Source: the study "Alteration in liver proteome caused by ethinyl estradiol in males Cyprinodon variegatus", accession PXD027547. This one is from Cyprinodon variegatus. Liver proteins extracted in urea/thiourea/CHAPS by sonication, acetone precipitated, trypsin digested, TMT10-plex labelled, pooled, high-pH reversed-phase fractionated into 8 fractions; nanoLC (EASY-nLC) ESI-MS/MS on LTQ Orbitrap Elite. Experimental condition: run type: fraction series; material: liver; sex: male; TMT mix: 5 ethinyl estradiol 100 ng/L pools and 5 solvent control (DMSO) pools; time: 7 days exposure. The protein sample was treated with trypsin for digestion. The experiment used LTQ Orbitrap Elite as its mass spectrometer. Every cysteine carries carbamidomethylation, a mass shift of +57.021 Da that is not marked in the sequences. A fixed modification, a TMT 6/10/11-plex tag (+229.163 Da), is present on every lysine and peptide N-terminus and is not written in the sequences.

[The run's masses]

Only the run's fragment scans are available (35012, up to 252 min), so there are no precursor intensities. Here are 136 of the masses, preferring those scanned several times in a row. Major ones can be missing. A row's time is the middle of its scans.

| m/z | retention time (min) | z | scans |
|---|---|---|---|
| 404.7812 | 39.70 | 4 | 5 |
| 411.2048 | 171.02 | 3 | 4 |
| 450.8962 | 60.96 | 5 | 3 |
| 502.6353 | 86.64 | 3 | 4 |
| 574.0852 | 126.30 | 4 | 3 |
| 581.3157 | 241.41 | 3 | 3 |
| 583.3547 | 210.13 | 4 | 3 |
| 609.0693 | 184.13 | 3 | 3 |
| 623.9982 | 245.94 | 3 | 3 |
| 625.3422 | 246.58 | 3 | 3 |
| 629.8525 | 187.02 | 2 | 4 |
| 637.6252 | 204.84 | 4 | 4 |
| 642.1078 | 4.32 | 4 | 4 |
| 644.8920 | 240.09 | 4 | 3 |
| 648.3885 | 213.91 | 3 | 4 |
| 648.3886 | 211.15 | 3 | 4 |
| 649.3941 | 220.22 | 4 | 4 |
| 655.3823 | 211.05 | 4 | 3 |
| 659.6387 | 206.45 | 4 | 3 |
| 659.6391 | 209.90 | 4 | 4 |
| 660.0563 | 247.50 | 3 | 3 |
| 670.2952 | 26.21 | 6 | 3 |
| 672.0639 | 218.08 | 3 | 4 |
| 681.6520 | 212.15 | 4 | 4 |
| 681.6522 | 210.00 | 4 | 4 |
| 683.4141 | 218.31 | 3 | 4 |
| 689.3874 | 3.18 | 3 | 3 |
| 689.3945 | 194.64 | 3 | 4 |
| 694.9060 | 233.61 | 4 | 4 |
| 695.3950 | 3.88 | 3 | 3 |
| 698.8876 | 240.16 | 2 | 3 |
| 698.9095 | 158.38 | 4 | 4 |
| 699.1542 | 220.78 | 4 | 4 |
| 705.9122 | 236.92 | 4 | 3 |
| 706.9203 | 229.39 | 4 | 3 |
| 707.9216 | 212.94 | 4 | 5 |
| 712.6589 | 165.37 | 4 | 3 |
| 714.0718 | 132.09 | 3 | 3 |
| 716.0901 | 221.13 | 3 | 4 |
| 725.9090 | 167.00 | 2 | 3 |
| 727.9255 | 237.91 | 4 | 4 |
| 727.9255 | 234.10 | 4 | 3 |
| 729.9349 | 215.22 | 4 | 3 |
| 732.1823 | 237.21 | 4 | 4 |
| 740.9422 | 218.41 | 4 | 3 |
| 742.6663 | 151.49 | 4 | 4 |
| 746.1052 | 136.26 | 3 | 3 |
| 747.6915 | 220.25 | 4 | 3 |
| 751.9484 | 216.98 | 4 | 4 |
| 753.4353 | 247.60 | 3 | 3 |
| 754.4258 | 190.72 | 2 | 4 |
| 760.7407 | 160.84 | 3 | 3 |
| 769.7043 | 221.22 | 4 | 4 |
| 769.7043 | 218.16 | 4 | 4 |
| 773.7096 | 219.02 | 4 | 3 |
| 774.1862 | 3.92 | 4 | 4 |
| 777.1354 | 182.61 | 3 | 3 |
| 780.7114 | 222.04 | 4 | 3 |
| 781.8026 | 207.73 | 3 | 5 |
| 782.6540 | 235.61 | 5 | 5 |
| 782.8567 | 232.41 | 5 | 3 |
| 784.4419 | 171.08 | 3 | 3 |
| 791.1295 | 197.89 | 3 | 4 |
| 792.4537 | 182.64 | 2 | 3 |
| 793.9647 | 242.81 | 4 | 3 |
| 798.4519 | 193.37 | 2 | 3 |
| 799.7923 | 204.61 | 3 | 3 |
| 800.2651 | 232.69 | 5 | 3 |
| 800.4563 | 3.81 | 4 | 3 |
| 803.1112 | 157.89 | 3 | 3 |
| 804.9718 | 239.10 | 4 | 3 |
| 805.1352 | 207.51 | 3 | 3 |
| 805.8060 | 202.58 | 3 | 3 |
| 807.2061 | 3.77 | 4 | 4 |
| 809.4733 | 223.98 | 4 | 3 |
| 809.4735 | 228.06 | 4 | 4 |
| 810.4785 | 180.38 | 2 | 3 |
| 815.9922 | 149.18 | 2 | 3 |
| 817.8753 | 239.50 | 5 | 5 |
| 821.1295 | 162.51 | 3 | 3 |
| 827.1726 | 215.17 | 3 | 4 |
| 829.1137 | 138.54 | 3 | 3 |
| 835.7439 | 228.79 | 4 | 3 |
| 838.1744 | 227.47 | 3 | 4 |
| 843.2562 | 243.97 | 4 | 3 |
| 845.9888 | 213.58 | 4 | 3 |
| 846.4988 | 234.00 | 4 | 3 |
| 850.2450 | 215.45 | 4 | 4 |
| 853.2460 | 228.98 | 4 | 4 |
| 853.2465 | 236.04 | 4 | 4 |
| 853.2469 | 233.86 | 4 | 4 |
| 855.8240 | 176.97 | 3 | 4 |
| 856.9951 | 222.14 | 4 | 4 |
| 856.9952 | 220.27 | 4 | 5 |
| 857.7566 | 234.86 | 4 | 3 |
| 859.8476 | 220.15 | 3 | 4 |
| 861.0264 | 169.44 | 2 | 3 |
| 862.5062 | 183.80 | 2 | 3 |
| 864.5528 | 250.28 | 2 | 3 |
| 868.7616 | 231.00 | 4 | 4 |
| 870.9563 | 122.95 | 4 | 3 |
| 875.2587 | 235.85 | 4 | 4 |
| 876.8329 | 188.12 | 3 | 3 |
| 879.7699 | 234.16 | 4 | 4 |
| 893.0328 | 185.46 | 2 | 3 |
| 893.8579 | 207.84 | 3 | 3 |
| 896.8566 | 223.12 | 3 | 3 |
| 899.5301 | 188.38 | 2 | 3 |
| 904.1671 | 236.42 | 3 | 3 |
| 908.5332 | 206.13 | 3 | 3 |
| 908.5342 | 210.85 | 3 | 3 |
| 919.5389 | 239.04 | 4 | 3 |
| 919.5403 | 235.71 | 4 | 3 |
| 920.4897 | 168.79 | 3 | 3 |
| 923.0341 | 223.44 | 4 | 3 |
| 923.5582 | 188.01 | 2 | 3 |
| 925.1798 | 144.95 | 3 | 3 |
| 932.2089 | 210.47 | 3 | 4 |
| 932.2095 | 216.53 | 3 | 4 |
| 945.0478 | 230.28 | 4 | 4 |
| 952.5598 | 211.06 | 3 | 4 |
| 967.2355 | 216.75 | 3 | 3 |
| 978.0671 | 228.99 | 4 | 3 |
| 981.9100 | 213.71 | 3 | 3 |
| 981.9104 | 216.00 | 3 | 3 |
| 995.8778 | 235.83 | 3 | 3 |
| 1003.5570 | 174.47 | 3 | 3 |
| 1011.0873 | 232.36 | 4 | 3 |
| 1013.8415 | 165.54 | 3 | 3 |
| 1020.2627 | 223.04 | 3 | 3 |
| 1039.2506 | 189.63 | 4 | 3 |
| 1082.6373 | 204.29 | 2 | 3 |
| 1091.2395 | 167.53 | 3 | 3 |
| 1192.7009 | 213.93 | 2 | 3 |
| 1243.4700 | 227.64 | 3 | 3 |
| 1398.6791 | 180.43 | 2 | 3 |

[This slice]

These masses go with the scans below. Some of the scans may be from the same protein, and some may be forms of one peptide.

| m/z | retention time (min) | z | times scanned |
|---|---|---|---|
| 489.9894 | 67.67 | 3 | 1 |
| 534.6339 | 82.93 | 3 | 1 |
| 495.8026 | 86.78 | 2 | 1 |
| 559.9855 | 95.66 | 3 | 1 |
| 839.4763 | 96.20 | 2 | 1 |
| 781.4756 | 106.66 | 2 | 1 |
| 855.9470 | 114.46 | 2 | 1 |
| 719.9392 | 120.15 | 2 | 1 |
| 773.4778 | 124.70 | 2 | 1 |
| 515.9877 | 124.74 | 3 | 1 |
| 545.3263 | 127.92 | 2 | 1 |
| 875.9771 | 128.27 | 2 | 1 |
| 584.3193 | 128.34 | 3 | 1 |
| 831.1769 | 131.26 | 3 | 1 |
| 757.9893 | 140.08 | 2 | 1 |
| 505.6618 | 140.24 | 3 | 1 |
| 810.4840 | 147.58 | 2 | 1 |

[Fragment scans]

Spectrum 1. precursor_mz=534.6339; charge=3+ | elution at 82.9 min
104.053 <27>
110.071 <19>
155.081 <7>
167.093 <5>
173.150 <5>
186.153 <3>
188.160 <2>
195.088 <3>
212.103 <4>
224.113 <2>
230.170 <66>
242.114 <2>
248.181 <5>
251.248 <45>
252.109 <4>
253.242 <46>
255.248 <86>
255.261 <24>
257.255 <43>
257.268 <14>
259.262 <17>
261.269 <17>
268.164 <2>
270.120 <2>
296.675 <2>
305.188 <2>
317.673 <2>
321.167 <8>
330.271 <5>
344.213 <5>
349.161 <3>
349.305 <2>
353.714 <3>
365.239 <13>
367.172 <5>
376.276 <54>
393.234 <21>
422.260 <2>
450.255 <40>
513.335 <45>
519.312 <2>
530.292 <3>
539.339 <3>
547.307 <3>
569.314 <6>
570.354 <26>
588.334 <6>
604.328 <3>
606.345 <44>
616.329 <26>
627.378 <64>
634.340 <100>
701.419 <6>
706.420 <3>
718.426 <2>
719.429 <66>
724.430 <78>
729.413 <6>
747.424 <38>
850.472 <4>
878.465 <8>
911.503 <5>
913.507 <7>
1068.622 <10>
What each peak is:
376.276	y1
513.335	y2
570.354	y3
627.378	y4
724.430	y5
393.234	b1
450.255	b2
547.307	b3
634.340	b4
747.424	b5
878.465	b6
616.329	b4-H2O
729.413	b5-H2O
365.239	a1
422.260	a2
519.312	a3
606.345	a4
719.429	a5
850.472	a6
155.081	internal-GP
167.093	internal-GH-CO
195.088	internal-GH
212.103	internal-PGG
242.114	internal-GPS
252.109	internal-GGH
349.161	internal-PGGH
104.053	imm(M)
110.071	imm(H)
230.170	cleaved tag
Peptide: YGPSLMPGGHK, near certain
Protein: 6-phosphogluconate dehydrogenase, decarboxylating (A0A3Q2FZD7)

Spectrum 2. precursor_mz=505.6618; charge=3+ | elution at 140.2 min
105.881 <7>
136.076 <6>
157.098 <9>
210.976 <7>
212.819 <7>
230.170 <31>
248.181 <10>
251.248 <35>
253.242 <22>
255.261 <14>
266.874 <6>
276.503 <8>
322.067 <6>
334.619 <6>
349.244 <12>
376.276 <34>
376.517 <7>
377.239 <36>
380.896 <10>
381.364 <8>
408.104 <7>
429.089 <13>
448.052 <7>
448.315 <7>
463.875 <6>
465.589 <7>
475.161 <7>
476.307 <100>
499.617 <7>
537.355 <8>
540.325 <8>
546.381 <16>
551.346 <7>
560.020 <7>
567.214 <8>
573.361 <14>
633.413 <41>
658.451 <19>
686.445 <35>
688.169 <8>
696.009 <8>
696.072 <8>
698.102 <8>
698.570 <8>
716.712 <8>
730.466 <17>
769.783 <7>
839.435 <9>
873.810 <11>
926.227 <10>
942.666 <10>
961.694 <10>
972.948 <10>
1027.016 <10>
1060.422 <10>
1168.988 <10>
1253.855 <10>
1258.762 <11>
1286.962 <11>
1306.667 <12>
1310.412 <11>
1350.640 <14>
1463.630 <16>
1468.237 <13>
What each peak is:
376.276	y1
546.381	y3
633.413	y4
730.466	y5
377.239	b1
476.307	b2
573.361	b3
686.445	b4
349.244	a1
448.315	a2
658.451	a4
230.170	cleaved tag
Peptide: FVPIVPSGIK, near certain
Protein: Lumican (A0A3Q2CW06)

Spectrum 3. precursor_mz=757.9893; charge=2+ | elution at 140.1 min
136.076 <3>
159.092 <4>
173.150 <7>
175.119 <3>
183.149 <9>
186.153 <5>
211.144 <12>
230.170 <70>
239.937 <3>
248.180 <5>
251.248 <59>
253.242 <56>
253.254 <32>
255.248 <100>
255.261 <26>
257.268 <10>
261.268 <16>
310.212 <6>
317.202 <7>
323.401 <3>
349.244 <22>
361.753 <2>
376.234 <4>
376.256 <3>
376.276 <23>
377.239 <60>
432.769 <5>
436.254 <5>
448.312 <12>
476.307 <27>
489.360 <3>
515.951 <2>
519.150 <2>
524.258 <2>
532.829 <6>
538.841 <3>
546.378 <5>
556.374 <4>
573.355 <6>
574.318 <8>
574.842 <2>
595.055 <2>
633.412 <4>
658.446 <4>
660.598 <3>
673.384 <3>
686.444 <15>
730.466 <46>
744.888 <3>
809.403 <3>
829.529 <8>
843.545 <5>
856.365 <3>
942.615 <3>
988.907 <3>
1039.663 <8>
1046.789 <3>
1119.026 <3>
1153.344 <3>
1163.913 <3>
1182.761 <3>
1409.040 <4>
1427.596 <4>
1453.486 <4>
The same neutral mass as scan 2, in a different charge state and at about the same time. Recurring here: that scan's b1, b2, b3, b4, y1, y3, y4 and y5.
What each peak is:
376.276	y1
489.360	y2
546.378	y3
633.412	y4
730.466	y5
829.529	y6
942.615	y7
1039.663	y8
377.239	b1
476.307	b2
573.355	b3
686.444	b4
349.244	a1
448.312	a2
658.446	a4
310.212	internal-VPI
230.170	cleaved tag
Peptide: FVPIVPSGIK, near certain
Protein: Lumican (A0A3Q2CW06)

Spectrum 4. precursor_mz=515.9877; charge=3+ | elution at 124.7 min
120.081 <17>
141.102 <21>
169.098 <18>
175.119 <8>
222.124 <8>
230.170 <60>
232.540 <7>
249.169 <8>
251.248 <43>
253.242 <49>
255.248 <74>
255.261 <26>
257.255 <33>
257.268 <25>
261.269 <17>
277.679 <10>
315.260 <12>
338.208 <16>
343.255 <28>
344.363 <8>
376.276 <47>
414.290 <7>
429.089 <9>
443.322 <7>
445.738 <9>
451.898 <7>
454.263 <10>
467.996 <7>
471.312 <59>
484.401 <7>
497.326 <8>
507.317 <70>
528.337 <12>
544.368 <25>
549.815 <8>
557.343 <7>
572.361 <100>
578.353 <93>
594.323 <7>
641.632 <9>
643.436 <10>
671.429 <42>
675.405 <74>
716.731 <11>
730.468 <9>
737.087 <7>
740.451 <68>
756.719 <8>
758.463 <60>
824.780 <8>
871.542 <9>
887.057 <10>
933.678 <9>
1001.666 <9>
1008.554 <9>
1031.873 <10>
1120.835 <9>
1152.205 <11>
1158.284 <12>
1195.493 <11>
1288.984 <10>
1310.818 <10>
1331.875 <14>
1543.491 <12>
What each peak is:
376.276	y1
507.317	y2
578.353	y3
675.405	y4
338.208	y4(2+)
343.255	b1
471.312	b2
572.361	b3
671.429	b4
758.463	b5
871.542	b6
740.451	b5-H2O
315.260	a1
443.322	a2
544.368	a3
643.436	a4
730.468	a5
141.102	internal-PA-CO
169.098	internal-PA
230.170	cleaved tag
Peptide: LQTVSLPAMK, near certain
Protein: Regucalcin (A0A3Q2DD71)

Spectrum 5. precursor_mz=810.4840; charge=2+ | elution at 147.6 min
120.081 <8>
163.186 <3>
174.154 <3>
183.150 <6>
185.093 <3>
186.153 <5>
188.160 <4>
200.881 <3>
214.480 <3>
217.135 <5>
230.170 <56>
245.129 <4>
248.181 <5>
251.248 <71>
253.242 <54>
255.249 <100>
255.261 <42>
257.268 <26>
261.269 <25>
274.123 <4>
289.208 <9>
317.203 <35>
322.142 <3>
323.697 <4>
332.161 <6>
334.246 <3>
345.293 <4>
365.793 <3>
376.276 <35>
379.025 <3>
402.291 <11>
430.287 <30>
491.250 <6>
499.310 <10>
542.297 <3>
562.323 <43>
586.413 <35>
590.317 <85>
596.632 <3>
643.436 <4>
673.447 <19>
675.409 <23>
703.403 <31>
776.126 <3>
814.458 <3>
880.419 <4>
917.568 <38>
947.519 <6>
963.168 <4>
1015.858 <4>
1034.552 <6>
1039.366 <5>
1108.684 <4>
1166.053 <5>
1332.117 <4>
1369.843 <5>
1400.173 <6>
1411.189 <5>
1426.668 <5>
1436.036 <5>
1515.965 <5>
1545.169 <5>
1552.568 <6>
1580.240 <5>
What each peak is:
376.276	y1
586.413	y3
673.447	y4
917.568	y6
317.203	b1
430.287	b2
590.317	b3
703.403	b4
947.519	b6
1034.552	b7
289.208	a1
402.291	a2
562.323	a3
675.409	a4
185.093	internal-SP
217.135	internal-PF-CO
245.129	internal-PF
274.123	internal-LC
332.161	internal-PFS
542.297	internal-PFSPI
120.081	imm(F)
230.170	cleaved tag
Peptide: SLCIPFSPIK, near certain
Protein: Bifunctional glutamate/proline--tRNA ligase (A0A3Q2GC26)

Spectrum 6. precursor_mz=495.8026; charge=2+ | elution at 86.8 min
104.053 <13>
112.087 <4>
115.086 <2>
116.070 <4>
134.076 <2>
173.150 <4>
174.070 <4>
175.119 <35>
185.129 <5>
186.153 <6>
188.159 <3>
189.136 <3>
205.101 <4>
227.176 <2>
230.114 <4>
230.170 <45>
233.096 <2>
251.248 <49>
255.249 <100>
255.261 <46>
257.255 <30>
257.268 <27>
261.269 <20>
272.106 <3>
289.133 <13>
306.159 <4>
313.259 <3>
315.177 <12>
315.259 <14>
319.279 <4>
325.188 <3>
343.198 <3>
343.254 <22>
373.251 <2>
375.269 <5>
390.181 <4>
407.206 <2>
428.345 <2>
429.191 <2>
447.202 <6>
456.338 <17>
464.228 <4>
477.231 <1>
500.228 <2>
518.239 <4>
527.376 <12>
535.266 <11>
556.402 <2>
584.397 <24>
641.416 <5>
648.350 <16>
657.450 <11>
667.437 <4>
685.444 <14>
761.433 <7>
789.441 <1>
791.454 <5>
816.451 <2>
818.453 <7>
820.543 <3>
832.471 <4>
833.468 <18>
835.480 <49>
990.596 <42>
What each peak is:
175.119	y1
306.159	y2
407.206	y3
464.228	y4
535.266	y5
648.350	y6
343.254	b1
456.338	b2
527.376	b3
584.397	b4
685.444	b5
289.133	y2-NH3
390.181	y3-NH3
447.202	y4-NH3
518.239	y5-NH3
667.437	b5-H2O
315.259	a1
428.345	a2
556.402	a4
657.450	a5
990.596	precursor
230.114	internal-AGT
343.198	internal-LAGT
104.053	imm(M)
112.087	imm(R-NH3)
230.170	cleaved tag
Peptide: LLAGTMR, near certain
Protein: Regucalcin (A0A3Q2DD71)

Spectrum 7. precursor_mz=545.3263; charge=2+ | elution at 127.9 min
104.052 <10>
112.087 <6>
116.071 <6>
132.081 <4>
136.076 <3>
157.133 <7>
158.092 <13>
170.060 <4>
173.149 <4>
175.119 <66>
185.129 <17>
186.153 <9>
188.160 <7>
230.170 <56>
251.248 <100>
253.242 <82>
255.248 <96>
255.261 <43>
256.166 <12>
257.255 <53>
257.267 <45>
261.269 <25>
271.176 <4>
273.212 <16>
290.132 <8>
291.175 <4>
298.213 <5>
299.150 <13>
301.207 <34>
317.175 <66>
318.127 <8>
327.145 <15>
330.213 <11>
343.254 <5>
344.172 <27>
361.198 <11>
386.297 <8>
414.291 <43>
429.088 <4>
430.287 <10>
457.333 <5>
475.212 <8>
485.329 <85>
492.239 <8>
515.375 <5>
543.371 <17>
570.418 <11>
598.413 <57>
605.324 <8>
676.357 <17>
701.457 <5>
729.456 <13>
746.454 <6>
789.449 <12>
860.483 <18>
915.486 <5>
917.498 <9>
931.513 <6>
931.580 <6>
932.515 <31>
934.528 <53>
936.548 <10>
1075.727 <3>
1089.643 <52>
What each peak is:
175.119	y1
361.198	y2
492.239	y3
605.324	y4
676.357	y5
789.449	y6
301.207	b1
414.291	b2
485.329	b3
598.413	b4
729.456	b5
158.092	y1-NH3
344.172	y2-NH3
475.212	y3-NH3
273.212	a1
386.297	a2
457.333	a3
570.418	a4
701.457	a5
1089.643	precursor
298.213	internal-IAL
104.052	imm(M)
112.087	imm(R-NH3)
230.170	cleaved tag
Peptide: AIALMWR, near certain
Protein: 6-phosphogluconate dehydrogenase, decarboxylating (A0A3Q2FZD7)

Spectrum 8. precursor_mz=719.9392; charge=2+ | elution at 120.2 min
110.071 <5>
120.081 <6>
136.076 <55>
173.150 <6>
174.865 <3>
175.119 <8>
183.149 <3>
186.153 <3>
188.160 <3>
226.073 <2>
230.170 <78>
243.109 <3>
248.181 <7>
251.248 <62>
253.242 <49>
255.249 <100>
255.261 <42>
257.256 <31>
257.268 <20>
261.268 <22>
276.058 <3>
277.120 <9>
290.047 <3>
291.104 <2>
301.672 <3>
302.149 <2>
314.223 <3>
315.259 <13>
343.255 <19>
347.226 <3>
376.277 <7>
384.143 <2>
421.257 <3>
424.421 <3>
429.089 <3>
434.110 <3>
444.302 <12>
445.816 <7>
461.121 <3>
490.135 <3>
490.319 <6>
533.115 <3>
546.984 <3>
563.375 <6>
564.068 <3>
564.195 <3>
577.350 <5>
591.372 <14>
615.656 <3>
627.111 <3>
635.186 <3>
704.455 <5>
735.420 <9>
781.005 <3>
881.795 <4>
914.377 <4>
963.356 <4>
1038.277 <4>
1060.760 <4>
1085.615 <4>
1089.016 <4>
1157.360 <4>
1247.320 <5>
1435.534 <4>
What each peak is:
376.277	y1
490.319	y2
577.350	y3
735.420	y5
343.255	b1
444.302	b2
591.372	b3
704.455	b4
315.259	a1
563.375	a3
120.081	imm(F)
230.170	cleaved tag
Peptide: LTFLSASNK, very likely
Protein: Nardilysin a (N-arginine dibasic convertase) (A0A3Q2D5W2)

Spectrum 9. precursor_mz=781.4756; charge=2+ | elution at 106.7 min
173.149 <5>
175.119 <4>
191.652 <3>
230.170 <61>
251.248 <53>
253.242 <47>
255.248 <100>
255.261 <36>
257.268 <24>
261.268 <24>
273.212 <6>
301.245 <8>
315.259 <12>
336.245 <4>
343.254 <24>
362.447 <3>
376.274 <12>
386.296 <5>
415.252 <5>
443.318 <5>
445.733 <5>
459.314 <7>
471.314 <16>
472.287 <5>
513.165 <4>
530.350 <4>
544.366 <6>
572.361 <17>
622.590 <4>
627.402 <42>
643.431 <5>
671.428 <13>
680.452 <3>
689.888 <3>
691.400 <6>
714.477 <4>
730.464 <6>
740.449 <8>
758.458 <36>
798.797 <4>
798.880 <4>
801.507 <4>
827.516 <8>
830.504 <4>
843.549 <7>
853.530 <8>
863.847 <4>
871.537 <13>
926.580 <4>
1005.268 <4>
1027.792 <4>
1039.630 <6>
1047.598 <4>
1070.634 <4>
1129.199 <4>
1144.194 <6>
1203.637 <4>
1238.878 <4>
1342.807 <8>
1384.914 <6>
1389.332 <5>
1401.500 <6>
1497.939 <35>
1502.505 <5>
Relative to scan 4, this peptide measures about 16.00 Da heavier. Shared peaks include scan 4's b1, b2, b3, b4, b5, b6 and y1. Shifted by that mass: that scan's y4 to 691.400.
What each peak is:
376.274	y1
691.400	y4
343.254	b1
471.314	b2
572.361	b3
671.428	b4
758.458	b5
871.537	b6
1039.630	b8
459.314	y2-CH4SO
530.350	y3-CH4SO
627.402	y4-CH4SO
827.516	y6-CH4SO
926.580	y7-CH4SO
740.449	b5-H2O
853.530	b6-H2O
315.259	a1
443.318	a2
544.366	a3
643.431	a4
730.464	a5
843.549	a6
230.170	cleaved tag
Peptide: LQTVSLPAM[Oxidation]K, near certain
Protein: Regucalcin (A0A3Q2DD71)

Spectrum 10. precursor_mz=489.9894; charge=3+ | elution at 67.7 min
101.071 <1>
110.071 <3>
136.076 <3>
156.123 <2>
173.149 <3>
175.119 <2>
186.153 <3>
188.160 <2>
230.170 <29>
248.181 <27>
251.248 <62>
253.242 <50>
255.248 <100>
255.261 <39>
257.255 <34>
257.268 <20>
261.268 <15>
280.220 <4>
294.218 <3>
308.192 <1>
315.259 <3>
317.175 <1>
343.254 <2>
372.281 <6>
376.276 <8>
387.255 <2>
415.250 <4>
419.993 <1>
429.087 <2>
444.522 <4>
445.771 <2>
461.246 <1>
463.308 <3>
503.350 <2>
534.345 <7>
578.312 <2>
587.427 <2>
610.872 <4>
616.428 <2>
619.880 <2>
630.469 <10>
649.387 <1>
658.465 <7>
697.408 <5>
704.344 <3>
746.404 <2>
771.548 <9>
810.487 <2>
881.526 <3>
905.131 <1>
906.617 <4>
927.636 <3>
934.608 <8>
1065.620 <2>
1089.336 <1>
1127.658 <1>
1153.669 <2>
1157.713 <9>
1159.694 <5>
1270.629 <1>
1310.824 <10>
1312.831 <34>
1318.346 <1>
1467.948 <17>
What each peak is:
376.276	y1
463.308	y2
534.345	y3
697.408	y4
810.487	y5
881.526	y6
587.427	b1
294.218	b1(2+)
658.465	b2
771.548	b3
934.608	b4
630.469	a2
906.617	a4
1467.948	precursor
136.076	imm(Y)
230.170	cleaved tag
Peptide: KALYASK, very likely
Protein: 6-phosphogluconate dehydrogenase, decarboxylating (A0A3Q2FZD7)

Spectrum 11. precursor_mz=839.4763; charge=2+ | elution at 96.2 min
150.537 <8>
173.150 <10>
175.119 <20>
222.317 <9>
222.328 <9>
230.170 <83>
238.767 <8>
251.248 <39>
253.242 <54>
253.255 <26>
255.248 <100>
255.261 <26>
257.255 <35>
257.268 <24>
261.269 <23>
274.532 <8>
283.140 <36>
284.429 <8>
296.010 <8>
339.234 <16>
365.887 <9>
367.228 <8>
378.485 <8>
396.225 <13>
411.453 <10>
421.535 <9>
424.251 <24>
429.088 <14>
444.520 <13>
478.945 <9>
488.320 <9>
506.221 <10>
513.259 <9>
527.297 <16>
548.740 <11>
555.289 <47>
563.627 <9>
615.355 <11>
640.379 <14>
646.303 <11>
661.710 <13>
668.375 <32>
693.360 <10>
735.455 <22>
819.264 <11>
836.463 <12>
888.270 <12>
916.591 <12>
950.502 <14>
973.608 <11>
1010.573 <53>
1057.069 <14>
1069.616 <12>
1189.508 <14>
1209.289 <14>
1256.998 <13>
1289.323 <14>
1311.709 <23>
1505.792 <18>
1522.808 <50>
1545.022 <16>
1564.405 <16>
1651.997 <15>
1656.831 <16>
What each peak is:
175.119	y1
615.355	y5
1010.573	y9
1311.709	y12
367.228	b1
424.251	b2
555.289	b3
668.375	b4
836.463	b6
950.502	b7
339.234	a1
527.297	a3
640.379	a4
283.140	internal-PAN
396.225	internal-LPAN
230.170	cleaved tag
Peptide: HGMLPANLLQAQR, near certain
Protein: 6-phosphogluconate dehydrogenase, decarboxylating (A0A3Q2FZD7)

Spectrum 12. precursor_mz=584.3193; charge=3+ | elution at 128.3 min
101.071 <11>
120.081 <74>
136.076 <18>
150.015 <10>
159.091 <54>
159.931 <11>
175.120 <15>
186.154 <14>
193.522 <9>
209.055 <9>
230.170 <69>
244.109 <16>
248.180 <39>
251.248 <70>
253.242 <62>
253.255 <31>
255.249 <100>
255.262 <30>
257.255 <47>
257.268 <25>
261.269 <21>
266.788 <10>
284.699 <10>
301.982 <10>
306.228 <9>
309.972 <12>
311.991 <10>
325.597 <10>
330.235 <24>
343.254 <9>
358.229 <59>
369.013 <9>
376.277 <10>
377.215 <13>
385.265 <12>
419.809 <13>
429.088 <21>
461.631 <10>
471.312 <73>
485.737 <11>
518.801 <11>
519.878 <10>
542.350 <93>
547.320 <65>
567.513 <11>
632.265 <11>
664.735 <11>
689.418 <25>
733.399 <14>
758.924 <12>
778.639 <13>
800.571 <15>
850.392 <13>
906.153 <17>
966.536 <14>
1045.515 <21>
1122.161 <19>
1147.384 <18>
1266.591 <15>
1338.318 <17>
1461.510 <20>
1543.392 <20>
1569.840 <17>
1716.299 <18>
What each peak is:
175.120	y1
377.215	y3
547.320	y5
733.399	y6
358.229	b1
471.312	b2
542.350	b3
689.418	b4
1045.515	y9-NH3
330.235	a1
101.071	imm(Q)
120.081	imm(F)
159.091	imm(W)
230.170	cleaved tag
Peptide: QLAFQNSWGITTR, near certain
Protein: Bifunctional glutamate/proline--tRNA ligase (A0A3Q2GC26)

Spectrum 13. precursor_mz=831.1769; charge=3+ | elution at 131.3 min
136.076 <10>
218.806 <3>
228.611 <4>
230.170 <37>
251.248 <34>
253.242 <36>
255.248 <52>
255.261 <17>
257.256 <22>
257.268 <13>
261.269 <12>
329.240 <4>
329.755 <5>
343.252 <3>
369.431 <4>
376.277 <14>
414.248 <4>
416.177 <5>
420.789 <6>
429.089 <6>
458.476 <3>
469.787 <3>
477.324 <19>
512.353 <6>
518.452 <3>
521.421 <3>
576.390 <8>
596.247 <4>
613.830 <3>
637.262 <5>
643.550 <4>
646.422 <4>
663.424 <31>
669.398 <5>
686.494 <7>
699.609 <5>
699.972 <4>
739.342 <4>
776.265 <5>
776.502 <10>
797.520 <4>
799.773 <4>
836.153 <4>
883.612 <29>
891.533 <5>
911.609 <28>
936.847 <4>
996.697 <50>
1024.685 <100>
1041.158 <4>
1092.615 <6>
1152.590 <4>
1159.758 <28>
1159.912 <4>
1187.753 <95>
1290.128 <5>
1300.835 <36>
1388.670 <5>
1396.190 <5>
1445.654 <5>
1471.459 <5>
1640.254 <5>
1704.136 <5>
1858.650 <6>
What each peak is:
376.277	y1
477.324	y2
576.390	y3
663.424	y4
776.502	y5
891.533	y6
1092.615	y8
329.240	b1
686.494	b2
420.789	b4(2+)
911.609	b5
1024.685	b6
1187.753	b7
1300.835	b8
883.612	a5
996.697	a6
1159.758	a7
416.177	internal-VNSD
136.076	imm(Y)
230.170	cleaved tag
Peptide: VKPGALYLVNSDLSVTK, near certain
Protein: Regucalcin (A0A3Q2DD71)

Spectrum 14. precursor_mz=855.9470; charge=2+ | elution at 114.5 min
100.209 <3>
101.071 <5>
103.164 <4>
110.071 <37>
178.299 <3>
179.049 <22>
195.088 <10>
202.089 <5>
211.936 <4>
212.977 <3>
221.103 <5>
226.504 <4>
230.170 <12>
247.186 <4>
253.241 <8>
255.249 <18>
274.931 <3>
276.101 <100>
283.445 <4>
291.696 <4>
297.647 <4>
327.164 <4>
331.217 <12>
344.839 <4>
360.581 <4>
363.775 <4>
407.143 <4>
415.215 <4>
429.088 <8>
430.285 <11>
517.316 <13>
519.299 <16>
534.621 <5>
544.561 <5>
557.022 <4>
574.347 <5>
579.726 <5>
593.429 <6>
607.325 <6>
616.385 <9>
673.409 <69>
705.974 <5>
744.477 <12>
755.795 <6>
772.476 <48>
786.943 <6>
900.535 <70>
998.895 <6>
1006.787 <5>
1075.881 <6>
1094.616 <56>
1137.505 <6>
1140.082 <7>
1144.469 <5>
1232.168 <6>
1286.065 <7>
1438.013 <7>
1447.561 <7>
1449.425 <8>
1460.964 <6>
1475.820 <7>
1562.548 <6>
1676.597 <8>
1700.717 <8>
What each peak is:
179.049	y1
276.101	y2
407.143	y3
331.217	b1
430.285	b2
517.316	b3
616.385	b4
673.409	b5
772.476	b6
900.535	b7
519.299	b8(2+)
1094.616	b9
744.477	a6
195.088	internal-HG
101.071	imm(Q)
110.071	imm(H)
230.170	cleaved tag
Peptide: TVSVGVQHGIPMPC, near certain
Protein: 6-phosphogluconate dehydrogenase, decarboxylating (A0A3Q2FZD7)

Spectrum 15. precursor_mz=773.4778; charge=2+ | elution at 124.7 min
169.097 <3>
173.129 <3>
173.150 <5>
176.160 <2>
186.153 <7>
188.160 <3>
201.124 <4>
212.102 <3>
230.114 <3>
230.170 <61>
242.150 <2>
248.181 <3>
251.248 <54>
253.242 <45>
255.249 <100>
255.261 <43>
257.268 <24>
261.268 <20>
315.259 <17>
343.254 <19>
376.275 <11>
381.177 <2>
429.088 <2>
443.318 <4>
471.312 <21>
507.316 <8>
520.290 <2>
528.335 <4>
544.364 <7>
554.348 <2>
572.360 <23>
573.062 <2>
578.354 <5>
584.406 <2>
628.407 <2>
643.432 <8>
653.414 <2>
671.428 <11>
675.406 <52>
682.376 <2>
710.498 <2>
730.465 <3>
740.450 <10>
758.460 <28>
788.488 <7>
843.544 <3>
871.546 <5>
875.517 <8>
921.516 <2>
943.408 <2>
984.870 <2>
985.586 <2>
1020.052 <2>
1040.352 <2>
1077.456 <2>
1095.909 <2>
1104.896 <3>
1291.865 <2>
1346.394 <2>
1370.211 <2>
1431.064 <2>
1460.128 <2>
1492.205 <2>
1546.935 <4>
Same neutral mass as scan 4, in a different charge state and at about the same time. The peaks in common include scan 4's b3, b4, b5, b6, y1, y2, y3 and y4.
What each peak is:
376.275	y1
507.316	y2
578.354	y3
675.406	y4
788.488	y5
875.517	y6
343.254	b1
471.312	b2
572.360	b3
671.428	b4
758.460	b5
871.546	b6
554.348	b3-H2O
653.414	b4-H2O
740.450	b5-H2O
315.259	a1
443.318	a2
544.364	a3
643.432	a4
730.465	a5
843.544	a6
230.170	cleaved tag
Peptide: LQTVSLPAMK, near certain
Protein: Regucalcin (A0A3Q2DD71)

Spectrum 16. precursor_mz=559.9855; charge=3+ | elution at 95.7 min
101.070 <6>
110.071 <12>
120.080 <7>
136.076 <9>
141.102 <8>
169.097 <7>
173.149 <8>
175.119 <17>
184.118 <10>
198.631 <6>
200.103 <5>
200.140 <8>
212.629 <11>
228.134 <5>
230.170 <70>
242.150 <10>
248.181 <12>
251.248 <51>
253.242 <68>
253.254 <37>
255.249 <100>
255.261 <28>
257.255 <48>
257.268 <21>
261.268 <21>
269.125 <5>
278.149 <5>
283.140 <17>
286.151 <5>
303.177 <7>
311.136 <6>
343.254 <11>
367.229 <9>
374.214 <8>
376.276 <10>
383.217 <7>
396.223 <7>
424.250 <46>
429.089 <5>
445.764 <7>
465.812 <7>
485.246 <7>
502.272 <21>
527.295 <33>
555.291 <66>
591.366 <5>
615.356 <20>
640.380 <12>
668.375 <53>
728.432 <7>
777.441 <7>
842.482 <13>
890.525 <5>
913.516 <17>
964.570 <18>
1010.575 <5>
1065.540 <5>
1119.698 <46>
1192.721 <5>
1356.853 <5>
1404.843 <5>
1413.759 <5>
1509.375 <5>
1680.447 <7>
The same neutral mass as scan 11, in a different charge state. The peaks in common include scan 11's b1, b2, b3, b4, y1, y5 and y9.
What each peak is:
175.119	y1
303.177	y2
374.214	y3
502.272	y4
615.356	y5
842.482	y7
913.516	y8
1010.575	y9
367.229	b1
184.118	b1(2+)
424.250	b2
212.629	b2(2+)
555.291	b3
278.149	b3(2+)
668.375	b4
383.217	b5(2+)
286.151	y2-NH3
485.246	y4-NH3
527.295	a3
640.380	a4
283.140	internal-PAN
396.223	internal-LPAN
101.070	imm(Q)
110.071	imm(H)
230.170	cleaved tag
Peptide: HGMLPANLLQAQR, near certain
Protein: 6-phosphogluconate dehydrogenase, decarboxylating (A0A3Q2FZD7)

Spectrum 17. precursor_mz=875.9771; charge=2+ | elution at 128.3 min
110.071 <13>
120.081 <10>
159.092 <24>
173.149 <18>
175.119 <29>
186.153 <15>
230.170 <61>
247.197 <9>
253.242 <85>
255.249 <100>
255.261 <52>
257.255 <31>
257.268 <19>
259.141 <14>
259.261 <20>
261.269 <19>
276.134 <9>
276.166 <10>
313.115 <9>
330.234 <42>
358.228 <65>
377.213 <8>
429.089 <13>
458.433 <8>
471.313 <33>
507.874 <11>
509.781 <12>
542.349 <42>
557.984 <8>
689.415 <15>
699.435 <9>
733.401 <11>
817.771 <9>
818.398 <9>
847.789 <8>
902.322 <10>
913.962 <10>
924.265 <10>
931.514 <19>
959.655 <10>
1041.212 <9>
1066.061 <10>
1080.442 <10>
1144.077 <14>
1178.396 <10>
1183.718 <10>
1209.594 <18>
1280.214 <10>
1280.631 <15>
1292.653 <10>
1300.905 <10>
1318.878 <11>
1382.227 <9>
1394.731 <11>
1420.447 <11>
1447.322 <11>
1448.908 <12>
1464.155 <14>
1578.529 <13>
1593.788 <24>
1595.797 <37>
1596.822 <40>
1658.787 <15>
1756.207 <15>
Same neutral mass as scan 12, at another charge and at about the same time. Shared peaks include that scan's b1, b2, b3, b4, y1, y3 and y6.
What each peak is:
175.119	y1
276.166	y2
377.213	y3
733.401	y6
1209.594	y10
1280.631	y11
358.228	b1
471.313	b2
542.349	b3
689.415	b4
931.514	b6
259.141	y2-NH3
330.234	a1
120.081	imm(F)
159.092	imm(W)
230.170	cleaved tag
Peptide: QLAFQNSWGITTR, near certain
Protein: Bifunctional glutamate/proline--tRNA ligase (A0A3Q2GC26)

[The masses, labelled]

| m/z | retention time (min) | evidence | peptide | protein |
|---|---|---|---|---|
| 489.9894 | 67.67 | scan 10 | KALYASK | 6-phosphogluconate dehydrogenase, decarboxylating (A0A3Q2FZD7) |
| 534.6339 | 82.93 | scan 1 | YGPSLMPGGHK | 6-phosphogluconate dehydrogenase, decarboxylating (A0A3Q2FZD7) |
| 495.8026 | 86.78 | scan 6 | LLAGTMR | Regucalcin (A0A3Q2DD71) |
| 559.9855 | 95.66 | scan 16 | HGMLPANLLQAQR | 6-phosphogluconate dehydrogenase, decarboxylating (A0A3Q2FZD7) |
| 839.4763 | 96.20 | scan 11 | HGMLPANLLQAQR | 6-phosphogluconate dehydrogenase, decarboxylating (A0A3Q2FZD7) |
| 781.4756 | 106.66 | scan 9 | LQTVSLPAM[Oxidation]K | Regucalcin (A0A3Q2DD71) |
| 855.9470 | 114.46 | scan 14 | TVSVGVQHGIPMPC | 6-phosphogluconate dehydrogenase, decarboxylating (A0A3Q2FZD7) |
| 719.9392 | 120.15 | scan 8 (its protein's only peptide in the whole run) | LTFLSASNK | Nardilysin a (N-arginine dibasic convertase) (A0A3Q2D5W2) (rests on one peptide) |
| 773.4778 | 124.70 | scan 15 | LQTVSLPAMK | Regucalcin (A0A3Q2DD71) |
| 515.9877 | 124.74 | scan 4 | LQTVSLPAMK | Regucalcin (A0A3Q2DD71) |
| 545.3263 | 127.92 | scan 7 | AIALMWR | 6-phosphogluconate dehydrogenase, decarboxylating (A0A3Q2FZD7) |
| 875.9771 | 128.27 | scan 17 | QLAFQNSWGITTR | Bifunctional glutamate/proline--tRNA ligase (A0A3Q2GC26) |
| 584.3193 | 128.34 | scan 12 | QLAFQNSWGITTR | Bifunctional glutamate/proline--tRNA ligase (A0A3Q2GC26) |
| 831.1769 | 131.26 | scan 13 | VKPGALYLVNSDLSVTK | Regucalcin (A0A3Q2DD71) |
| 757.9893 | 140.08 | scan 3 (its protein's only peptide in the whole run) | FVPIVPSGIK | Lumican (A0A3Q2CW06) (rests on one peptide) |
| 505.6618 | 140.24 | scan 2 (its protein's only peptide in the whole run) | FVPIVPSGIK | Lumican (A0A3Q2CW06) (rests on one peptide) |
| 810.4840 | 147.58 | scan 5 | SLCIPFSPIK | Bifunctional glutamate/proline--tRNA ligase (A0A3Q2GC26) |

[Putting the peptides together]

- Scans 1, 7, 10, 11, 14 and 16: 5 peptides of 6-phosphogluconate dehydrogenase, decarboxylating (A0A3Q2FZD7). These scans cover residues 137-147, 325-331, 357-363, 409-422 and 435-447 of its 483 residues.
- Scans 4, 6, 9, 13 and 15: 3 peptides of Regucalcin (A0A3Q2DD71). These scans cover residues 114-120, 128-144 and 234-243 of its 298 residues.
- Scans 5, 12 and 17: 2 peptides of Bifunctional glutamate/proline--tRNA ligase (A0A3Q2GC26). These scans cover residues 1320-1332 and 1532-1541 of its 1566 residues.